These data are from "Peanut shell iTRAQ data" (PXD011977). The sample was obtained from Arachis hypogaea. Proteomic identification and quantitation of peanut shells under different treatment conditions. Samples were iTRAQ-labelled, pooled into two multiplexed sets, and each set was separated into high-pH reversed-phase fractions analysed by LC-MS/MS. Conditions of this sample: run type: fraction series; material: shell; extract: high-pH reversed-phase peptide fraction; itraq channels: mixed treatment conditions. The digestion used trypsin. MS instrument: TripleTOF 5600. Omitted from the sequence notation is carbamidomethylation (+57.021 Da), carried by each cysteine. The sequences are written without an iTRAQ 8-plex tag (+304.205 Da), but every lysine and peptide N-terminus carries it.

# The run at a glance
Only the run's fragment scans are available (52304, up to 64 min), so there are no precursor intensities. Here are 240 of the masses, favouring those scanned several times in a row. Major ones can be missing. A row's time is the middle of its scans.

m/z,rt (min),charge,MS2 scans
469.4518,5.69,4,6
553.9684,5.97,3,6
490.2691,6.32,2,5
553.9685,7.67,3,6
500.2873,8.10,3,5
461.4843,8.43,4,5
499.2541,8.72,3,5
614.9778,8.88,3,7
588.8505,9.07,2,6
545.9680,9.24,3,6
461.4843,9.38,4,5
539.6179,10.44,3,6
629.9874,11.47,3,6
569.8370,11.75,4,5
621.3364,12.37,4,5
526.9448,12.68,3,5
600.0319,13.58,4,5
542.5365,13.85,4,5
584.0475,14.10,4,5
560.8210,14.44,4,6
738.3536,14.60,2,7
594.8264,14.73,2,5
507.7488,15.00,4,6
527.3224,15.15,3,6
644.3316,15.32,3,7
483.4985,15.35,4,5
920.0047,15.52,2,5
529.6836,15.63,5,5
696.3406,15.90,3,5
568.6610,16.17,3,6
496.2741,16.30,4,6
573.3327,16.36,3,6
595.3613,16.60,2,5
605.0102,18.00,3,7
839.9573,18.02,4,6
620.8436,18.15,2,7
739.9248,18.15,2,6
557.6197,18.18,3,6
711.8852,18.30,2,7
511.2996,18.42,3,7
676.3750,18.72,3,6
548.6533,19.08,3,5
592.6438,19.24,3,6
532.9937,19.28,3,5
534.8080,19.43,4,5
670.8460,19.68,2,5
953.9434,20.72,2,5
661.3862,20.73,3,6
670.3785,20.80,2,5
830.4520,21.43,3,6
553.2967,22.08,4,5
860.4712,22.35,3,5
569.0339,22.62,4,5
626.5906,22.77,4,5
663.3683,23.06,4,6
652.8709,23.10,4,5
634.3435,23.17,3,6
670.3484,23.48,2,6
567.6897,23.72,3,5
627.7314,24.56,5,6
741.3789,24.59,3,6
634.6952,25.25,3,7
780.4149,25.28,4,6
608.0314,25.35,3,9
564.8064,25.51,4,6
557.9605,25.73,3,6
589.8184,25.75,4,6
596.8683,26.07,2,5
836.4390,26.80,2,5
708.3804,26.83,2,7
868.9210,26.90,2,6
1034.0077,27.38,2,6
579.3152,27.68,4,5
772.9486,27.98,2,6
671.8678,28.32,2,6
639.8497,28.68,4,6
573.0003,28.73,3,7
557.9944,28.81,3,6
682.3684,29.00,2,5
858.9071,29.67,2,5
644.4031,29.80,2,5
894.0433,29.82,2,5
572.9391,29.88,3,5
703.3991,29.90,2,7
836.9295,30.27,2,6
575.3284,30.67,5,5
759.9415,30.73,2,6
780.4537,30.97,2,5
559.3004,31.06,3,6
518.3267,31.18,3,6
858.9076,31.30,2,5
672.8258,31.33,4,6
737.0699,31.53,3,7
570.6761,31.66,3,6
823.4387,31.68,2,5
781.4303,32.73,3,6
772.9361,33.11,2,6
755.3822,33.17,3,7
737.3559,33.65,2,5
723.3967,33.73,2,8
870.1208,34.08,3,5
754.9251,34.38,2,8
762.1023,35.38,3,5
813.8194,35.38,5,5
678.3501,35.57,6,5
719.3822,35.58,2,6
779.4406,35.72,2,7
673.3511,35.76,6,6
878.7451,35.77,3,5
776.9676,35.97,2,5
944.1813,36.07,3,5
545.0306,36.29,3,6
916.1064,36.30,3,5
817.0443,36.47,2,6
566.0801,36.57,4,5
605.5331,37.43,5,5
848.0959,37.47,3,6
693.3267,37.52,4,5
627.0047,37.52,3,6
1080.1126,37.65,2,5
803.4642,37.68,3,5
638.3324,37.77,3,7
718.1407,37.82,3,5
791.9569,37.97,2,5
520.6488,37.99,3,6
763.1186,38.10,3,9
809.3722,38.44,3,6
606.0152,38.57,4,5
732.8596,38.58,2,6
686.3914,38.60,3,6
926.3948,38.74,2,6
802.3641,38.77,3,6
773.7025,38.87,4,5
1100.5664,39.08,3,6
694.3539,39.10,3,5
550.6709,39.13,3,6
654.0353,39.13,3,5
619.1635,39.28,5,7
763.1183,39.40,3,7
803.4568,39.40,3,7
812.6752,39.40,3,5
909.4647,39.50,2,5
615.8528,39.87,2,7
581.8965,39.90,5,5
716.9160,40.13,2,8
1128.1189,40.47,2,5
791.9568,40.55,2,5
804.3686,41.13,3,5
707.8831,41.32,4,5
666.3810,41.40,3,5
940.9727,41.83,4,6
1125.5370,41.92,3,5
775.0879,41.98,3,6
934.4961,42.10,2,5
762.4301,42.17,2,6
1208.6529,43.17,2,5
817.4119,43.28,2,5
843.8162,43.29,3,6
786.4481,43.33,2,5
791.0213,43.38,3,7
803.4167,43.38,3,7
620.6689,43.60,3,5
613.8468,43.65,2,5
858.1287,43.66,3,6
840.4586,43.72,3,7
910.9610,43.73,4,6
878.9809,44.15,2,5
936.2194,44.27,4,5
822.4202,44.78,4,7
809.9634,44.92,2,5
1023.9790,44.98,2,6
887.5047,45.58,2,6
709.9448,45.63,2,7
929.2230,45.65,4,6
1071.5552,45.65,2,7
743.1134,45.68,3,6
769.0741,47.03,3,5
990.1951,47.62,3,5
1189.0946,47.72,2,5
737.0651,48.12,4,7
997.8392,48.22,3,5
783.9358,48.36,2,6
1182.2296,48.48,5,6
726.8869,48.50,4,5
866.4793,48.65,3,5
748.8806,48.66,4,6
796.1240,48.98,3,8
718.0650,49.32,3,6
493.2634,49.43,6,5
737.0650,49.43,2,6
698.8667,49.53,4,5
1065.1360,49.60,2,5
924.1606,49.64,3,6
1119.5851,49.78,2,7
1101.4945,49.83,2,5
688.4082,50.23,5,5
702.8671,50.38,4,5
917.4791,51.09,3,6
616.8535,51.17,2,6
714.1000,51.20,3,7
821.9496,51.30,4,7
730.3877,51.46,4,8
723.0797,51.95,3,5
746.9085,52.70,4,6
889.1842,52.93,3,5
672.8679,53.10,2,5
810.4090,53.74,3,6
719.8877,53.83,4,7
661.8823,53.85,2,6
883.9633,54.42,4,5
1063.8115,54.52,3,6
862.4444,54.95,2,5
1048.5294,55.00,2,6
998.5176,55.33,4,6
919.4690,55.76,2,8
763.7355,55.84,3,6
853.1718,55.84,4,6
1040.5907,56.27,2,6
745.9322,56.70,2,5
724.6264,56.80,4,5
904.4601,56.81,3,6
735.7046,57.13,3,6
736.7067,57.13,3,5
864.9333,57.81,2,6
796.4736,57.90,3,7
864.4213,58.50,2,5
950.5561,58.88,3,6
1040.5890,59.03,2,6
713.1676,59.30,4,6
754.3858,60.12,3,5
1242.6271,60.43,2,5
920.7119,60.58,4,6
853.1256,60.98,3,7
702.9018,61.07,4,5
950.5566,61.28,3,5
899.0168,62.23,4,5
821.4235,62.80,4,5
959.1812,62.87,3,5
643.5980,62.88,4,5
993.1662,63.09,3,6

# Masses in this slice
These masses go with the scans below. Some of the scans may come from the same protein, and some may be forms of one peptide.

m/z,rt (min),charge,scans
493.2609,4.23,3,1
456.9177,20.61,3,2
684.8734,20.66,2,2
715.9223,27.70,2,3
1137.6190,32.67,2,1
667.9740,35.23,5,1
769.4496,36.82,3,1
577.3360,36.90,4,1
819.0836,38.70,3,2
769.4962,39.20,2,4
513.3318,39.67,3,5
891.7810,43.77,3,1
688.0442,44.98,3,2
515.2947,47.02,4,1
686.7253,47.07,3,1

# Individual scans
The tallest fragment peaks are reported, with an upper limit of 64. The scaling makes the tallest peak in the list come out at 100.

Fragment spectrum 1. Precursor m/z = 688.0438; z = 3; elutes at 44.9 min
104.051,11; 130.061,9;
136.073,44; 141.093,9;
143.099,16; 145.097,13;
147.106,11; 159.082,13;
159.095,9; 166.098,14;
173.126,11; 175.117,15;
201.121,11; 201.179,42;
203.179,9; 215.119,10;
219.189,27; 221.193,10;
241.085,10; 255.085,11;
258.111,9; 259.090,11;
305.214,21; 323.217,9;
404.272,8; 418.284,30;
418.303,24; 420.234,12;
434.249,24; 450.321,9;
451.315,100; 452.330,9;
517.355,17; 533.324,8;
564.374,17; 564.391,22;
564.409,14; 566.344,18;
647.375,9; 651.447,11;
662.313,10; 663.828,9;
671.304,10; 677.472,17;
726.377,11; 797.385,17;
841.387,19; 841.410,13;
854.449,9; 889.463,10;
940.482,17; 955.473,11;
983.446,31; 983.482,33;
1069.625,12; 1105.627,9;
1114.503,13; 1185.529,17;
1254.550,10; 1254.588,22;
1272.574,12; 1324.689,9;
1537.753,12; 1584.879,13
Ranking:
  ETFDGEMASLLLK (high)
Source protein: Aldehyde dehydrogenase (Ahy_A03g012221, A0A445DSU1)
Assigned peaks: immonium M 104.051; b1 434.249; y1 451.315; y2 564.409; y3 677.472; b4 797.385; b6 983.446; b7 1114.503; b8 1185.529; b9-H2O 1254.550; b9 1272.574

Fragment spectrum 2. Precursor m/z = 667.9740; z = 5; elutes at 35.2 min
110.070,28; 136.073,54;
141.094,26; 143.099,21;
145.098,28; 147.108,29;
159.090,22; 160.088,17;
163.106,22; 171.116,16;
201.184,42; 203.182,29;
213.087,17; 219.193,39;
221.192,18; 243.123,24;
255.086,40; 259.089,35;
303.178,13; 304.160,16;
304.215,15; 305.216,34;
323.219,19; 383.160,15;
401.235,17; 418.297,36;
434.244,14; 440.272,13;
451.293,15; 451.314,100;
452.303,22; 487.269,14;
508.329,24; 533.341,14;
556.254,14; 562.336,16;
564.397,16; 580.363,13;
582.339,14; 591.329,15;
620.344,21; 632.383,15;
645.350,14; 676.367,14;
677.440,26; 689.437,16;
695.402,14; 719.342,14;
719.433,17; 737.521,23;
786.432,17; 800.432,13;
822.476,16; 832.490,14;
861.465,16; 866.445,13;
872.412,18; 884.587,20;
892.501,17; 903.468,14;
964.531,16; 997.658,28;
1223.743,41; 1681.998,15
Ranking: unassigned

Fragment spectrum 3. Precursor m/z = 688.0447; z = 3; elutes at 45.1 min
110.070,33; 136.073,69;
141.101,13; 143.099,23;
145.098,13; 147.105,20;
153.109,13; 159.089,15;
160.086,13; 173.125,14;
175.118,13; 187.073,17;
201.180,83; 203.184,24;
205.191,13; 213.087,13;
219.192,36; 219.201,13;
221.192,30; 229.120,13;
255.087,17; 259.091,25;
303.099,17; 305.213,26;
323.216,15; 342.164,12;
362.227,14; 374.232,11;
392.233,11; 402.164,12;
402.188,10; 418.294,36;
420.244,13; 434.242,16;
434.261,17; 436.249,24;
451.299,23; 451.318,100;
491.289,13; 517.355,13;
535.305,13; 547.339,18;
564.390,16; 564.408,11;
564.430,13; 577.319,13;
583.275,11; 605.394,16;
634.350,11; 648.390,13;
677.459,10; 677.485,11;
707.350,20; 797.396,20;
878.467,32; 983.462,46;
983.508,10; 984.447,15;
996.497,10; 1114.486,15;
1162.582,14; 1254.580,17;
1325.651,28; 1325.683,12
The same precursor as scan 1 and at about the same time. The peaks in common include that scan's b4, b6, b7, y1, y2 and y3.
Ranking:
  ETFDGEMASLLLK (high)
Source protein: Aldehyde dehydrogenase (Ahy_A03g012221, A0A445DSU1)
Assigned peaks: intact tag 305.213; b1 434.261; y1 451.318; b2 535.305; y2 564.408; y3 677.485; b4 797.396; b6 983.462; b7 1114.486; b9-H2O 1254.580

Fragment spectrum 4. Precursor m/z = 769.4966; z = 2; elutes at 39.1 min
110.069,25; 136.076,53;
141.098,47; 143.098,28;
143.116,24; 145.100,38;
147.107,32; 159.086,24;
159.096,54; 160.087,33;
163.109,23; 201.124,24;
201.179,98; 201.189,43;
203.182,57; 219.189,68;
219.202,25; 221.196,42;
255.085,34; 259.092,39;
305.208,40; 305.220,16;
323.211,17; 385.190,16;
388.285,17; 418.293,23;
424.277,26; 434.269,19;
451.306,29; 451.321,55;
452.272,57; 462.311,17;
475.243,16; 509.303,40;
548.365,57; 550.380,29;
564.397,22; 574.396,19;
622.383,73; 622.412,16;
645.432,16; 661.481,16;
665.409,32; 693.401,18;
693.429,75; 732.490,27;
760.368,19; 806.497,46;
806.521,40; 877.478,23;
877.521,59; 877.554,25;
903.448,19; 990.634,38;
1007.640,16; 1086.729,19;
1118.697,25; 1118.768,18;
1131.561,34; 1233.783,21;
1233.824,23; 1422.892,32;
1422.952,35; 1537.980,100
Ranking:
  FGLAIALKP (high)
Source protein: Mitochondrial outer membrane protein porin (Ahy_B05g079689, A0A444ZAL2)
Assigned peaks: b2 509.303; y2 548.365; b3 622.383; b4 693.429; y4 732.490; b5 806.497; b6 877.554; b7 990.634; y8 1086.729; b8 1422.952

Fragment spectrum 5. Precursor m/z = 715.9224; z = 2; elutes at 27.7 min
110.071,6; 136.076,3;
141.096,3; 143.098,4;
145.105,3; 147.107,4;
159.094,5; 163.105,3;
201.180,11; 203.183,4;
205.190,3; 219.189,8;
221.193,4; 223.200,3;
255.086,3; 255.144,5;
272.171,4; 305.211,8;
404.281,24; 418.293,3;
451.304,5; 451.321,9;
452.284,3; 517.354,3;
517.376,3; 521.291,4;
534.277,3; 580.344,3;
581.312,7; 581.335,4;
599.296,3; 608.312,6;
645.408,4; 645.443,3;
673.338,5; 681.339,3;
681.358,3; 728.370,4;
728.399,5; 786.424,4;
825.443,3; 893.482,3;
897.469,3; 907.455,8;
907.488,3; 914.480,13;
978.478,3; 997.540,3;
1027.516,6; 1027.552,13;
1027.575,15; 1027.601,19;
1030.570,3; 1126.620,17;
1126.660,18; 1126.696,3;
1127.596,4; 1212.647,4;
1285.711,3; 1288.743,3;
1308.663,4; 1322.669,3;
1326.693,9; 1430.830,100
Ranking:
  VIQLSWQPR (high)
Source protein: procollagen-proline 4-dioxygenase (Ahy_A10g047760, A0A445B3F9)
Assigned peaks: immonium W 159.094; y2-NH3 255.144; y2 272.171; intact tag 305.211; b1 404.281; y5 673.338; y6 786.424; y7 914.480; y8 1027.575; prec 1430.830

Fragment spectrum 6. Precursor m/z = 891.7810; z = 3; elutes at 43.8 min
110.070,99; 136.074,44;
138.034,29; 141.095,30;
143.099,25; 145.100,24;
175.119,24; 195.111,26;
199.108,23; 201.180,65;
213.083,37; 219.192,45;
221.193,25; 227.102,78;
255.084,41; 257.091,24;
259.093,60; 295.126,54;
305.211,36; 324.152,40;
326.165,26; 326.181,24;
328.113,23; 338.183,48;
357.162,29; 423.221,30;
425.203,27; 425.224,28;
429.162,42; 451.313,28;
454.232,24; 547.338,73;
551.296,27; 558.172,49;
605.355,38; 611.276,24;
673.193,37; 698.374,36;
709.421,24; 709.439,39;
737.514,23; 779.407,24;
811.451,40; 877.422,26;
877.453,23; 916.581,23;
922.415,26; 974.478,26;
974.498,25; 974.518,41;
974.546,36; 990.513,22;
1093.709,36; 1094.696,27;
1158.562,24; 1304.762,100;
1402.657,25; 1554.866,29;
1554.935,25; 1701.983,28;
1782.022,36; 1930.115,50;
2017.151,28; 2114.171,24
Ranking:
  YTELYPESDLVYTVGVSDYR (fairly high)
Source protein: rhamnogalacturonan endolyase (Ahy_A07g033355, A0A445C8Z3)
Assigned peaks: immonium Y 136.074; y1 175.119; intact tag 305.211; y2 338.183; b3 698.374; b4 811.451; b5 974.518; y10 1158.562; b9 1402.657

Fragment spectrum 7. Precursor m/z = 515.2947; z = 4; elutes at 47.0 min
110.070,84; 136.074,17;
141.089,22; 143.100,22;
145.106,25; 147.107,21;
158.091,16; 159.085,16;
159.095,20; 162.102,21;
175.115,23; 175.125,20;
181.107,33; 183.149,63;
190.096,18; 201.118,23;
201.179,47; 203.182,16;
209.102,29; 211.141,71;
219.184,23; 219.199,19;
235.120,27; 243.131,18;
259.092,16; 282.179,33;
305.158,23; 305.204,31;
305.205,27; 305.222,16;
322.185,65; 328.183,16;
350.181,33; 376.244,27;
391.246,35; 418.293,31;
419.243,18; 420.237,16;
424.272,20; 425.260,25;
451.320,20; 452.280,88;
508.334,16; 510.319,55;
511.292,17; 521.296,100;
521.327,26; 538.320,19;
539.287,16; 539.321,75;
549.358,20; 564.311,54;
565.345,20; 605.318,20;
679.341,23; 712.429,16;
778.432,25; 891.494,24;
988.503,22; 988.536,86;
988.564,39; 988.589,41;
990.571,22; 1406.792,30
Ranking:
  FSIPLAHPLVDLEFR (high)
Source protein: Phospholipase D (Ahy_Scaffold1g107167, A0A444WUT3)
Assigned peaks: immonium H 110.070; y1-NH3 158.091; int PLA 282.179; y2-NH3 305.158; y2 322.185; int PLAH 419.243; b1 452.280; b2-H2O 521.296; int PLVDL 538.320; b2 539.321; y4 564.311; y5 679.341; y7 891.494; y8 988.536; y12 1406.792

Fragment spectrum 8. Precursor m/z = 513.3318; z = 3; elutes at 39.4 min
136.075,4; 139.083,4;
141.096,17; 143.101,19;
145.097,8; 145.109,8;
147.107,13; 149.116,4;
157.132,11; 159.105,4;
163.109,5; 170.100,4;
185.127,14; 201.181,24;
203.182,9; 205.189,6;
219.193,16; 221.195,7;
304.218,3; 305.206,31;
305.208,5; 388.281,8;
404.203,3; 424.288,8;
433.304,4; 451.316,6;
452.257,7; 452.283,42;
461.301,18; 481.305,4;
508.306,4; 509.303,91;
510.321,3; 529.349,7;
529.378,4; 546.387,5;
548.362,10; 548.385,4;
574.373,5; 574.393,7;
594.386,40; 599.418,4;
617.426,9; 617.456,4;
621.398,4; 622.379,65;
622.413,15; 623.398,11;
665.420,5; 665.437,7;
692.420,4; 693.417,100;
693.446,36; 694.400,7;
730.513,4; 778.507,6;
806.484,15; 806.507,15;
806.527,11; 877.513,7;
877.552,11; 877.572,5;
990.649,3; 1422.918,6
The same neutral mass as scan 4, in a different charge state and at about the same time. The peaks in common include scan 4's b2, b3, b4, b5, b6 and y2.
Ranking:
  FGLAIALKP (high)
Source protein: Mitochondrial outer membrane protein porin (Ahy_B05g079689, A0A444ZAL2)
Assigned peaks: int LA-CO 157.132; int LA 185.127; a1 424.288; b1 452.283; a2 481.305; b2 509.303; int LK 546.387; y2 548.362; a3 594.386; int ALK 617.426; b3 622.379; b4 693.417; int IALK 730.513; a5 778.507; b5 806.507; b6 877.552; b8 1422.918

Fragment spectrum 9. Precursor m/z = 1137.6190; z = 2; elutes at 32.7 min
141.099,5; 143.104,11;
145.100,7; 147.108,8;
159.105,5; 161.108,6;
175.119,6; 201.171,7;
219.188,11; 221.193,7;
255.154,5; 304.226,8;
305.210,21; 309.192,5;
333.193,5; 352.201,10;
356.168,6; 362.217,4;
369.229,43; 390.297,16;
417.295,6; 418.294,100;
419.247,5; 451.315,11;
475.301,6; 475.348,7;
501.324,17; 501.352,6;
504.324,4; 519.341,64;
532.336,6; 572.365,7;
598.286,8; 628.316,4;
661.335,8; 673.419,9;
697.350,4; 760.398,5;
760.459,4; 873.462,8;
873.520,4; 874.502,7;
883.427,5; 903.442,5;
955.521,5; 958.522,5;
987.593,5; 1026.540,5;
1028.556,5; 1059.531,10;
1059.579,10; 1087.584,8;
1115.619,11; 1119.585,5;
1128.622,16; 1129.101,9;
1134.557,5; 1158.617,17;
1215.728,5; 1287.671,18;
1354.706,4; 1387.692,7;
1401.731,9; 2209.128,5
Ranking:
  ITPGSNIEVGELVYEPPR (high)
Source protein: rhamnogalacturonan endolyase (Ahy_A07g033355, A0A445C8Z3)
Assigned peaks: y1 175.119; y3-NH3 352.201; y3 369.229; a1 390.297; b1 418.294; b2-H2O 501.324; b2 519.341; int PGSNIE 598.286; y5 661.335; b4 673.419; y6 760.398; b5 760.459; b6 874.502; b7 987.593; y9 1059.531; prec-H2O^2 1128.622; prec-NH3^2 1129.101; y10 1158.617; y11 1287.671; b11 1401.731

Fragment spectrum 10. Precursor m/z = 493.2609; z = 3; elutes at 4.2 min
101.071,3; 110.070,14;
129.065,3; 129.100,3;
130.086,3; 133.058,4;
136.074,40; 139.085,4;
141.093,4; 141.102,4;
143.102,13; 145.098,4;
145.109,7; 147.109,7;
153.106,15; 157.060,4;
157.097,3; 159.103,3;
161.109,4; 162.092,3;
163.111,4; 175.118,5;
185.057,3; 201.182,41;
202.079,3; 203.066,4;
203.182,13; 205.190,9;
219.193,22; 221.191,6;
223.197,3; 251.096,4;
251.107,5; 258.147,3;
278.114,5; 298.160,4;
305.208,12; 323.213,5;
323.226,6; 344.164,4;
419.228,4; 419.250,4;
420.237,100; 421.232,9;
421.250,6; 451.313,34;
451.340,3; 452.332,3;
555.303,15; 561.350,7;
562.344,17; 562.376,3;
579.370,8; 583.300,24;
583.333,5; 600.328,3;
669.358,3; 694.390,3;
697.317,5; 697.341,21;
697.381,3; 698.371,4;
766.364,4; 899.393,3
Ranking:
  DYNSDQK (high)
Source protein: Mitochondrial outer membrane protein porin (Ahy_B05g079689, A0A444ZAL2)
Assigned peaks: immonium Q 101.071; immonium Y 136.074; int NS 202.079; int SD 203.066; intact tag 305.208; b1 420.237; y1 451.313; a2 555.303; y2-NH3 562.344; y2 579.370; b2 583.300; y3 694.390; b3 697.341; b4-H2O 766.364; b5 899.393

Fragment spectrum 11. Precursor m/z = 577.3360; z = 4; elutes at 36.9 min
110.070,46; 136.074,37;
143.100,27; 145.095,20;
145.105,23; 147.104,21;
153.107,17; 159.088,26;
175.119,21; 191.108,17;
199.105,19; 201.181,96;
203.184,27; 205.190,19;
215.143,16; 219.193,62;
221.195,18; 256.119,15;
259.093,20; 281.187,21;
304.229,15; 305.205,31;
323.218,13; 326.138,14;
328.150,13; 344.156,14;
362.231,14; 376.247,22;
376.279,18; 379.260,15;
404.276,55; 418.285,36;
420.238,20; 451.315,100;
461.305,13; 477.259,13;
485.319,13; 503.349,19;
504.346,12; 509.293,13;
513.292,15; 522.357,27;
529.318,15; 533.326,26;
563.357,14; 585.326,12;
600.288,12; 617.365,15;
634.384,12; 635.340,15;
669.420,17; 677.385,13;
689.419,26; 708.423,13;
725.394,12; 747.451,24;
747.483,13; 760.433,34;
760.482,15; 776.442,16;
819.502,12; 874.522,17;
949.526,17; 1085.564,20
Ranking:
  VVEGAIPETTALLEQK (fairly high)
Source protein: Aldehyde dehydrogenase (Ahy_A03g012221, A0A445DSU1)
Assigned peaks: a1 376.279; b1 404.276; y1 451.315; b2 503.349; b4 689.419; y3 708.423

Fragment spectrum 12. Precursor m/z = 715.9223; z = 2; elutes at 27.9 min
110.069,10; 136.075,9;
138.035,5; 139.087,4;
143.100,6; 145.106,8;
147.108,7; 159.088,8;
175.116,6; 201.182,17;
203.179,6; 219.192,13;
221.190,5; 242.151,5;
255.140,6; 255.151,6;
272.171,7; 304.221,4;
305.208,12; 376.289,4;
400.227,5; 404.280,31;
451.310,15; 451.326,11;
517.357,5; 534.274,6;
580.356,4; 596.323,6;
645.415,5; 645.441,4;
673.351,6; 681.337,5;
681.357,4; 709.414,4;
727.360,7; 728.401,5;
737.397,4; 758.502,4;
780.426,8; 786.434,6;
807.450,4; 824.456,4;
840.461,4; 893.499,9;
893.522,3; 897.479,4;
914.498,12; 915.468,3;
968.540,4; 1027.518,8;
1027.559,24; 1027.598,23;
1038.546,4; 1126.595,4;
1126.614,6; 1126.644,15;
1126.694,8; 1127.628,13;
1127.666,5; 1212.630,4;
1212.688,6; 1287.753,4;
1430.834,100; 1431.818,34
Same precursor as scan 5 and at about the same time. The peaks in common include scan 5's b1, y2, y5, y6, y7 and y8.
Ranking:
  VIQLSWQPR (high)
Source protein: procollagen-proline 4-dioxygenase (Ahy_A10g047760, A0A445B3F9)
Assigned peaks: immonium W 159.088; y1 175.116; y2-NH3 255.140; y2 272.171; intact tag 305.208; a1 376.289; y3 400.227; b1 404.280; b2 517.357; b3 645.415; y5 673.351; b4 758.502; y6 786.434; y7 914.498; y8 1027.559; prec 1430.834

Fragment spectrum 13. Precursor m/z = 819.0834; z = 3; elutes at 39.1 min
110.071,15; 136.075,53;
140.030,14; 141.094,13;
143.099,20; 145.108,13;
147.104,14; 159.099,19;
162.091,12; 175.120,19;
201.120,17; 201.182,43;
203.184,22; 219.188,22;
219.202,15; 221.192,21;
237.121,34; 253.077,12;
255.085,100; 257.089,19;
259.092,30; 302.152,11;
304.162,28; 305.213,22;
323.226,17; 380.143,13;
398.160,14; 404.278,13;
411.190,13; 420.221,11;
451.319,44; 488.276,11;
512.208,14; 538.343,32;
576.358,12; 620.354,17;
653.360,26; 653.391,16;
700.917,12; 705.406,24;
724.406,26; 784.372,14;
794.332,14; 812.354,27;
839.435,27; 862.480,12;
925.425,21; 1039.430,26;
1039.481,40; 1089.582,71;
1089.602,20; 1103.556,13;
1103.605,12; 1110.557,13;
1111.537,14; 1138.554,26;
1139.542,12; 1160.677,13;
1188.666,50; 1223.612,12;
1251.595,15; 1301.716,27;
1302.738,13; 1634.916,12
Ranking: no reliable match

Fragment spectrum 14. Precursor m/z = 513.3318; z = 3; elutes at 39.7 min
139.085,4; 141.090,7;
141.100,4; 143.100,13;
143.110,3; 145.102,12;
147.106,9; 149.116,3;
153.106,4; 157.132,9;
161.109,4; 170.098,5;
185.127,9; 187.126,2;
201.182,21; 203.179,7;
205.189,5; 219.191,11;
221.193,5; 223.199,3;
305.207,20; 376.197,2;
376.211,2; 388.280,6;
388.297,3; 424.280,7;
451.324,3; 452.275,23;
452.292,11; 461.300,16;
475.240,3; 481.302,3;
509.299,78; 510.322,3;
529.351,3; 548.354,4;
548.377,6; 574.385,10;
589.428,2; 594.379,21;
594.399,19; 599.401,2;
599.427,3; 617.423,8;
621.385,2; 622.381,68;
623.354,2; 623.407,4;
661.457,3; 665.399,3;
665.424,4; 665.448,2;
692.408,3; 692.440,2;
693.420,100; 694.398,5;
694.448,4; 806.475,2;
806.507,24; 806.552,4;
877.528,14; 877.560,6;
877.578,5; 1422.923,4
Same precursor as scan 8 and at about the same time. Recurring here: scan 8's b1, b2, b3, b4, b5, b6 and b8.
Ranking:
  FGLAIALKP (high)
Source protein: Mitochondrial outer membrane protein porin (Ahy_B05g079689, A0A444ZAL2)
Assigned peaks: int LA-CO 157.132; int LA 185.127; a1 424.280; b1 452.275; a2 481.302; b2 509.299; y2 548.377; a3 594.399; int ALK 617.423; b3 622.381; y3 661.457; a4 665.424; b4 693.420; b5 806.507; b6 877.560; b8 1422.923

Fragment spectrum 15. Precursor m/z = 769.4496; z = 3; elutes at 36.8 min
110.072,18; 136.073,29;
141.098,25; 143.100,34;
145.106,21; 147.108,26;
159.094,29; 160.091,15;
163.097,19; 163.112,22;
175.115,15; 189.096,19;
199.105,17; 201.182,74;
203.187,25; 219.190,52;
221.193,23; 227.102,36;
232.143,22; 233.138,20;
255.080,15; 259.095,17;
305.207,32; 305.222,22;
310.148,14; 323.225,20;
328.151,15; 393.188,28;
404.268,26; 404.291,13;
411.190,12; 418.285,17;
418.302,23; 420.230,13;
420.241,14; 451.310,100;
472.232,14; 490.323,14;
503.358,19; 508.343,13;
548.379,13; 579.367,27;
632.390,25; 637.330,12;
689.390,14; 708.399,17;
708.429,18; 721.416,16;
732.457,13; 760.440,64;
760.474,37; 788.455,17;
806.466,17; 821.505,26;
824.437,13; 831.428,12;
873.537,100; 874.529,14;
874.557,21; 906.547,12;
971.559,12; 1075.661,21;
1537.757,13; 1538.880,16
Same neutral mass as scan 11, at another charge and at about the same time. Recurring here: that scan's b2, y1 and y3.
Ranking:
  VVEGAIPETTALLEQK (high)
Source protein: Aldehyde dehydrogenase (Ahy_A03g012221, A0A445DSU1)
Assigned peaks: int PET 328.151; y1 451.310; b2 503.358; y2 579.367; b3 632.390; y10-H2O^2 708.399; y3 708.429; a5 732.457; b5 760.440; y4 821.505; b6 873.537

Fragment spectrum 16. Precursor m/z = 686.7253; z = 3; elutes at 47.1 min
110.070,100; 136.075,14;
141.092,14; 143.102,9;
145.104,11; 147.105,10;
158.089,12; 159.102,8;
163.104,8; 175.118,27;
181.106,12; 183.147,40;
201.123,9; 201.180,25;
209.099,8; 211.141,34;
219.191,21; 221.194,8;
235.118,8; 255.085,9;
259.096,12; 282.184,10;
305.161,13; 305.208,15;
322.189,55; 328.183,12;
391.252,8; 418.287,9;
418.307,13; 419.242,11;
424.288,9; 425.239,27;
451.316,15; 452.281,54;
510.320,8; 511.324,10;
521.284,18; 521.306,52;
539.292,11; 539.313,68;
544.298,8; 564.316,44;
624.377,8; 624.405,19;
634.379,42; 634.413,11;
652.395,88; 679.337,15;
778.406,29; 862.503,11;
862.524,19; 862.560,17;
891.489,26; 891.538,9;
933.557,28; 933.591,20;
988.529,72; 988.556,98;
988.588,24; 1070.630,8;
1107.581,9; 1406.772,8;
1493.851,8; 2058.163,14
Same neutral mass as scan 7, at another charge and at about the same time. The peaks in common include scan 7's b1, b2, y2, y4, y5, y7, y8 and y12.
Ranking:
  FSIPLAHPLVDLEFR (high)
Source protein: Phospholipase D (Ahy_Scaffold1g107167, A0A444WUT3)
Assigned peaks: immonium H 110.070; y1 175.118; int IP-CO 183.147; int SI 201.123; int IP 211.141; int HP 235.118; y2-NH3 305.161; y2 322.189; int LVD 328.183; a1 424.288; int PLVD 425.239; b1 452.281; a2 511.324; b2-H2O 521.306; b2 539.313; y4 564.316; a3 624.405; b3-H2O 634.379; b3 652.395; y5 679.337; y6 778.406; b5 862.524; y7 891.489; b6 933.557; y8 988.556; b7 1070.630; y9-H2O 1107.581; y12 1406.772; prec 2058.163

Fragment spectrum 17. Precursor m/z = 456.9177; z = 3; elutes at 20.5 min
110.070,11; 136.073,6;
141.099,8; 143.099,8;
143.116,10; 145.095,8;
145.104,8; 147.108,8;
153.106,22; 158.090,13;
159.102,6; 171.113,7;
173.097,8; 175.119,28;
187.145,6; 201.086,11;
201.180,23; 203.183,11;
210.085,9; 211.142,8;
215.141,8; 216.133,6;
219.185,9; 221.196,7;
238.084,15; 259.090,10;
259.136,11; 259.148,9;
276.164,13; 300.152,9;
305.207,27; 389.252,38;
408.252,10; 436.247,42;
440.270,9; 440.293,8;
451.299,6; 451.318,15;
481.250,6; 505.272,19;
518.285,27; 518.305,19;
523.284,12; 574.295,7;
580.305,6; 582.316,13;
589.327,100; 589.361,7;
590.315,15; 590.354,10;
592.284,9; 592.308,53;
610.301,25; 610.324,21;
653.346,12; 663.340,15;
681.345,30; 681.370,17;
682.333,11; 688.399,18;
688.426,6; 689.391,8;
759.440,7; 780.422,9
Ranking:
  MSSAVAEITR (high)
Source protein: Mitochondrial outer membrane protein porin (Ahy_B05g079689, A0A444ZAL2)
Assigned peaks: int AV-CO 143.116; y1-NH3 158.090; int AV 171.113; y1 175.119; int IT-CO 187.145; int AE 201.086; int IT 215.141; y2-NH3 259.136; y2 276.164; int VAE 300.152; y3 389.252; a1 408.252; b1 436.247; b2-H2O 505.272; y4 518.285; b2 523.284; a3 582.316; y5 589.327; b3-H2O 592.308; b3 610.324; b4-H2O 663.340; b4 681.345; y6 688.399; y7 759.440; b5 780.422

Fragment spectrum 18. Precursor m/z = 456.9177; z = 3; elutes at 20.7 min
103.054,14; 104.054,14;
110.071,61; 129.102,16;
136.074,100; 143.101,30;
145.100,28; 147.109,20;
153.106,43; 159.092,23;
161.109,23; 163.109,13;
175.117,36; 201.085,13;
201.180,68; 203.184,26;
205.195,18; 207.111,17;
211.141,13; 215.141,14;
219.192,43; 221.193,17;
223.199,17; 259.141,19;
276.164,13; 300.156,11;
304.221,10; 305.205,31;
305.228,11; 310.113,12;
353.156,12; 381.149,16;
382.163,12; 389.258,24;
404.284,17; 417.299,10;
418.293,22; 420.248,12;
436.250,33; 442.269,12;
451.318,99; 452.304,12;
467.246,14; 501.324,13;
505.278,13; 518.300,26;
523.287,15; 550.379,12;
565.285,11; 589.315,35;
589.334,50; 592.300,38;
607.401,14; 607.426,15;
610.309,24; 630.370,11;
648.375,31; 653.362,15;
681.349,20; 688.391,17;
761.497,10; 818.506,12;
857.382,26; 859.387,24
Same precursor as scan 17 and at about the same time. Recurring here: scan 17's b2, b3, b4, y1, y2, y3, y5 and y6.
Ranking:
  MSSAVAEITR (high)
Source protein: Mitochondrial outer membrane protein porin (Ahy_B05g079689, A0A444ZAL2)
Assigned peaks: immonium M 104.054; y1 175.117; y2-NH3 259.141; y2 276.164; int VAE 300.156; y3 389.258; b1 436.250; y9^2 467.246; b2-H2O 505.278; y4 518.300; b2 523.287; y5 589.334; b3-H2O 592.300; b3 610.309; b4 681.349; y6 688.391

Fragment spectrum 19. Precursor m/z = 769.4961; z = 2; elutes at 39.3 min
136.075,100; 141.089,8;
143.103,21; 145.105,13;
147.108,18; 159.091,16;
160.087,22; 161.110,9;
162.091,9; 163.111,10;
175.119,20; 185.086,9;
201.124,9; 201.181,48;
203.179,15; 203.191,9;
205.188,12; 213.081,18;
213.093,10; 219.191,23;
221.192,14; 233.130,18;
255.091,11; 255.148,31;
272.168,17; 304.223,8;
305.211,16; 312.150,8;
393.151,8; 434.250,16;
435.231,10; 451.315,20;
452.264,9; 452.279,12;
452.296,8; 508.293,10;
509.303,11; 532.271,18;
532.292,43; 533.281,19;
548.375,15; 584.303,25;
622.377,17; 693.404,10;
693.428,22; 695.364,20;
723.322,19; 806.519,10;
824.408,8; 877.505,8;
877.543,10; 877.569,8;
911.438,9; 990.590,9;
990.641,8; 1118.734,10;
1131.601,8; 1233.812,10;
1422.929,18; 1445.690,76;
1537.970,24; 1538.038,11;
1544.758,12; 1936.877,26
Same precursor as scan 4 and at about the same time. The peaks in common include that scan's b2, b3, b4, b6, b7, b8 and y2.
Ranking:
  FGLAIALKP (fairly high)
Source protein: Mitochondrial outer membrane protein porin (Ahy_B05g079689, A0A444ZAL2)
Assigned peaks: intact tag 305.211; b1 452.279; b2 509.303; y2 548.375; b3 622.377; b4 693.428; b5 806.519; b6 877.543; b7 990.641; b8 1422.929

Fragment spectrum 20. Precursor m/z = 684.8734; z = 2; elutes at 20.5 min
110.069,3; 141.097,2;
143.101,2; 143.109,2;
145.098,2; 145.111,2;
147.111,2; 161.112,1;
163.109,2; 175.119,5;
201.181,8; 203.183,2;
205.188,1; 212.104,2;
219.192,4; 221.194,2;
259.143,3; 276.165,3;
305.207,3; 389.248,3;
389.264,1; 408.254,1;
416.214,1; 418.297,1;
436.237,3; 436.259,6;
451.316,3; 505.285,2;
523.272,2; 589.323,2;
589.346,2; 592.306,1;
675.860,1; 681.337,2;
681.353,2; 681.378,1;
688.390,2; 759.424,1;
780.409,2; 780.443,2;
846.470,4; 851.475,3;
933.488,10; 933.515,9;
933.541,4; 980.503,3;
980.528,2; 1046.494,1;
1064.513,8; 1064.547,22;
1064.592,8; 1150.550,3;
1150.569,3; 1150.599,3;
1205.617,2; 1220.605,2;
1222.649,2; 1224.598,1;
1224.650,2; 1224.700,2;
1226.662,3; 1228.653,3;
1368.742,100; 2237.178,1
The same neutral mass as scan 17, in a different charge state and at about the same time. Recurring here: that scan's b4, b5, y1, y2, y3, y5, y6 and y7.
Ranking:
  MSSAVAEITR (high)
Source protein: Mitochondrial outer membrane protein porin (Ahy_B05g079689, A0A444ZAL2)
Assigned peaks: y1 175.119; y2-NH3 259.143; y2 276.165; y3 389.248; a1 408.254; b1 436.259; b2 523.272; y5 589.323; b3-H2O 592.306; prec-H2O^2 675.860; b4 681.353; y6 688.390; y7 759.424; b5 780.409; y8 846.470; b6 851.475; y9 933.488; b7 980.503; prec 1368.742

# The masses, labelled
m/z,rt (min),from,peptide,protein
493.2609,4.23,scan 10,DYNSDQK,Mitochondrial outer membrane protein porin (A0A444ZAL2)
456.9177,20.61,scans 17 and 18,MSSAVAEITR,Mitochondrial outer membrane protein porin (A0A444ZAL2)
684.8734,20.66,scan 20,MSSAVAEITR,Mitochondrial outer membrane protein porin (A0A444ZAL2)
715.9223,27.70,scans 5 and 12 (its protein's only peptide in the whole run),VIQLSWQPR,procollagen-proline 4-dioxygenase (A0A445B3F9) (rests on one peptide)
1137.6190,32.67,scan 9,ITPGSNIEVGELVYEPPR,rhamnogalacturonan endolyase (A0A445C8Z3)
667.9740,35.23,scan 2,unknown,-
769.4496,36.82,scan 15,VVEGAIPETTALLEQK,Aldehyde dehydrogenase (A0A445DSU1)
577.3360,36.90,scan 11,VVEGAIPETTALLEQK,Aldehyde dehydrogenase (A0A445DSU1)
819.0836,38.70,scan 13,unknown,-
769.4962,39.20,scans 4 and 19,FGLAIALKP,Mitochondrial outer membrane protein porin (A0A444ZAL2)
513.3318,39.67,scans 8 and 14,FGLAIALKP,Mitochondrial outer membrane protein porin (A0A444ZAL2)
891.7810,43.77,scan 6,YTELYPESDLVYTVGVSDYR,rhamnogalacturonan endolyase (A0A445C8Z3)
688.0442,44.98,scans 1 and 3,ETFDGEMASLLLK,Aldehyde dehydrogenase (A0A445DSU1)
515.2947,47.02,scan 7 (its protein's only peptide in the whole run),FSIPLAHPLVDLEFR,Phospholipase D (A0A444WUT3) (rests on one peptide)
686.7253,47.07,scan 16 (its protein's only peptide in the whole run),FSIPLAHPLVDLEFR,Phospholipase D (A0A444WUT3) (rests on one peptide)

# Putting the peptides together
- Scans 1, 3, 11 and 15: 2 peptides of Aldehyde dehydrogenase (Ahy_A03g012221, A0A445DSU1). These scans cover residues 62-74 and 230-245 of its 541 residues.
- Scans 4, 8, 10, 14, 17, 18, 19 and 20: 3 peptides of Mitochondrial outer membrane protein porin (Ahy_B05g079689, A0A444ZAL2). These scans cover residues 60-66, 233-242 and 306-314 of its 314 residues.
- Scans 6 and 9: 2 peptides of rhamnogalacturonan endolyase (Ahy_A07g033355, A0A445C8Z3). These scans cover residues 419-436 and 484-503 of its 1187 residues.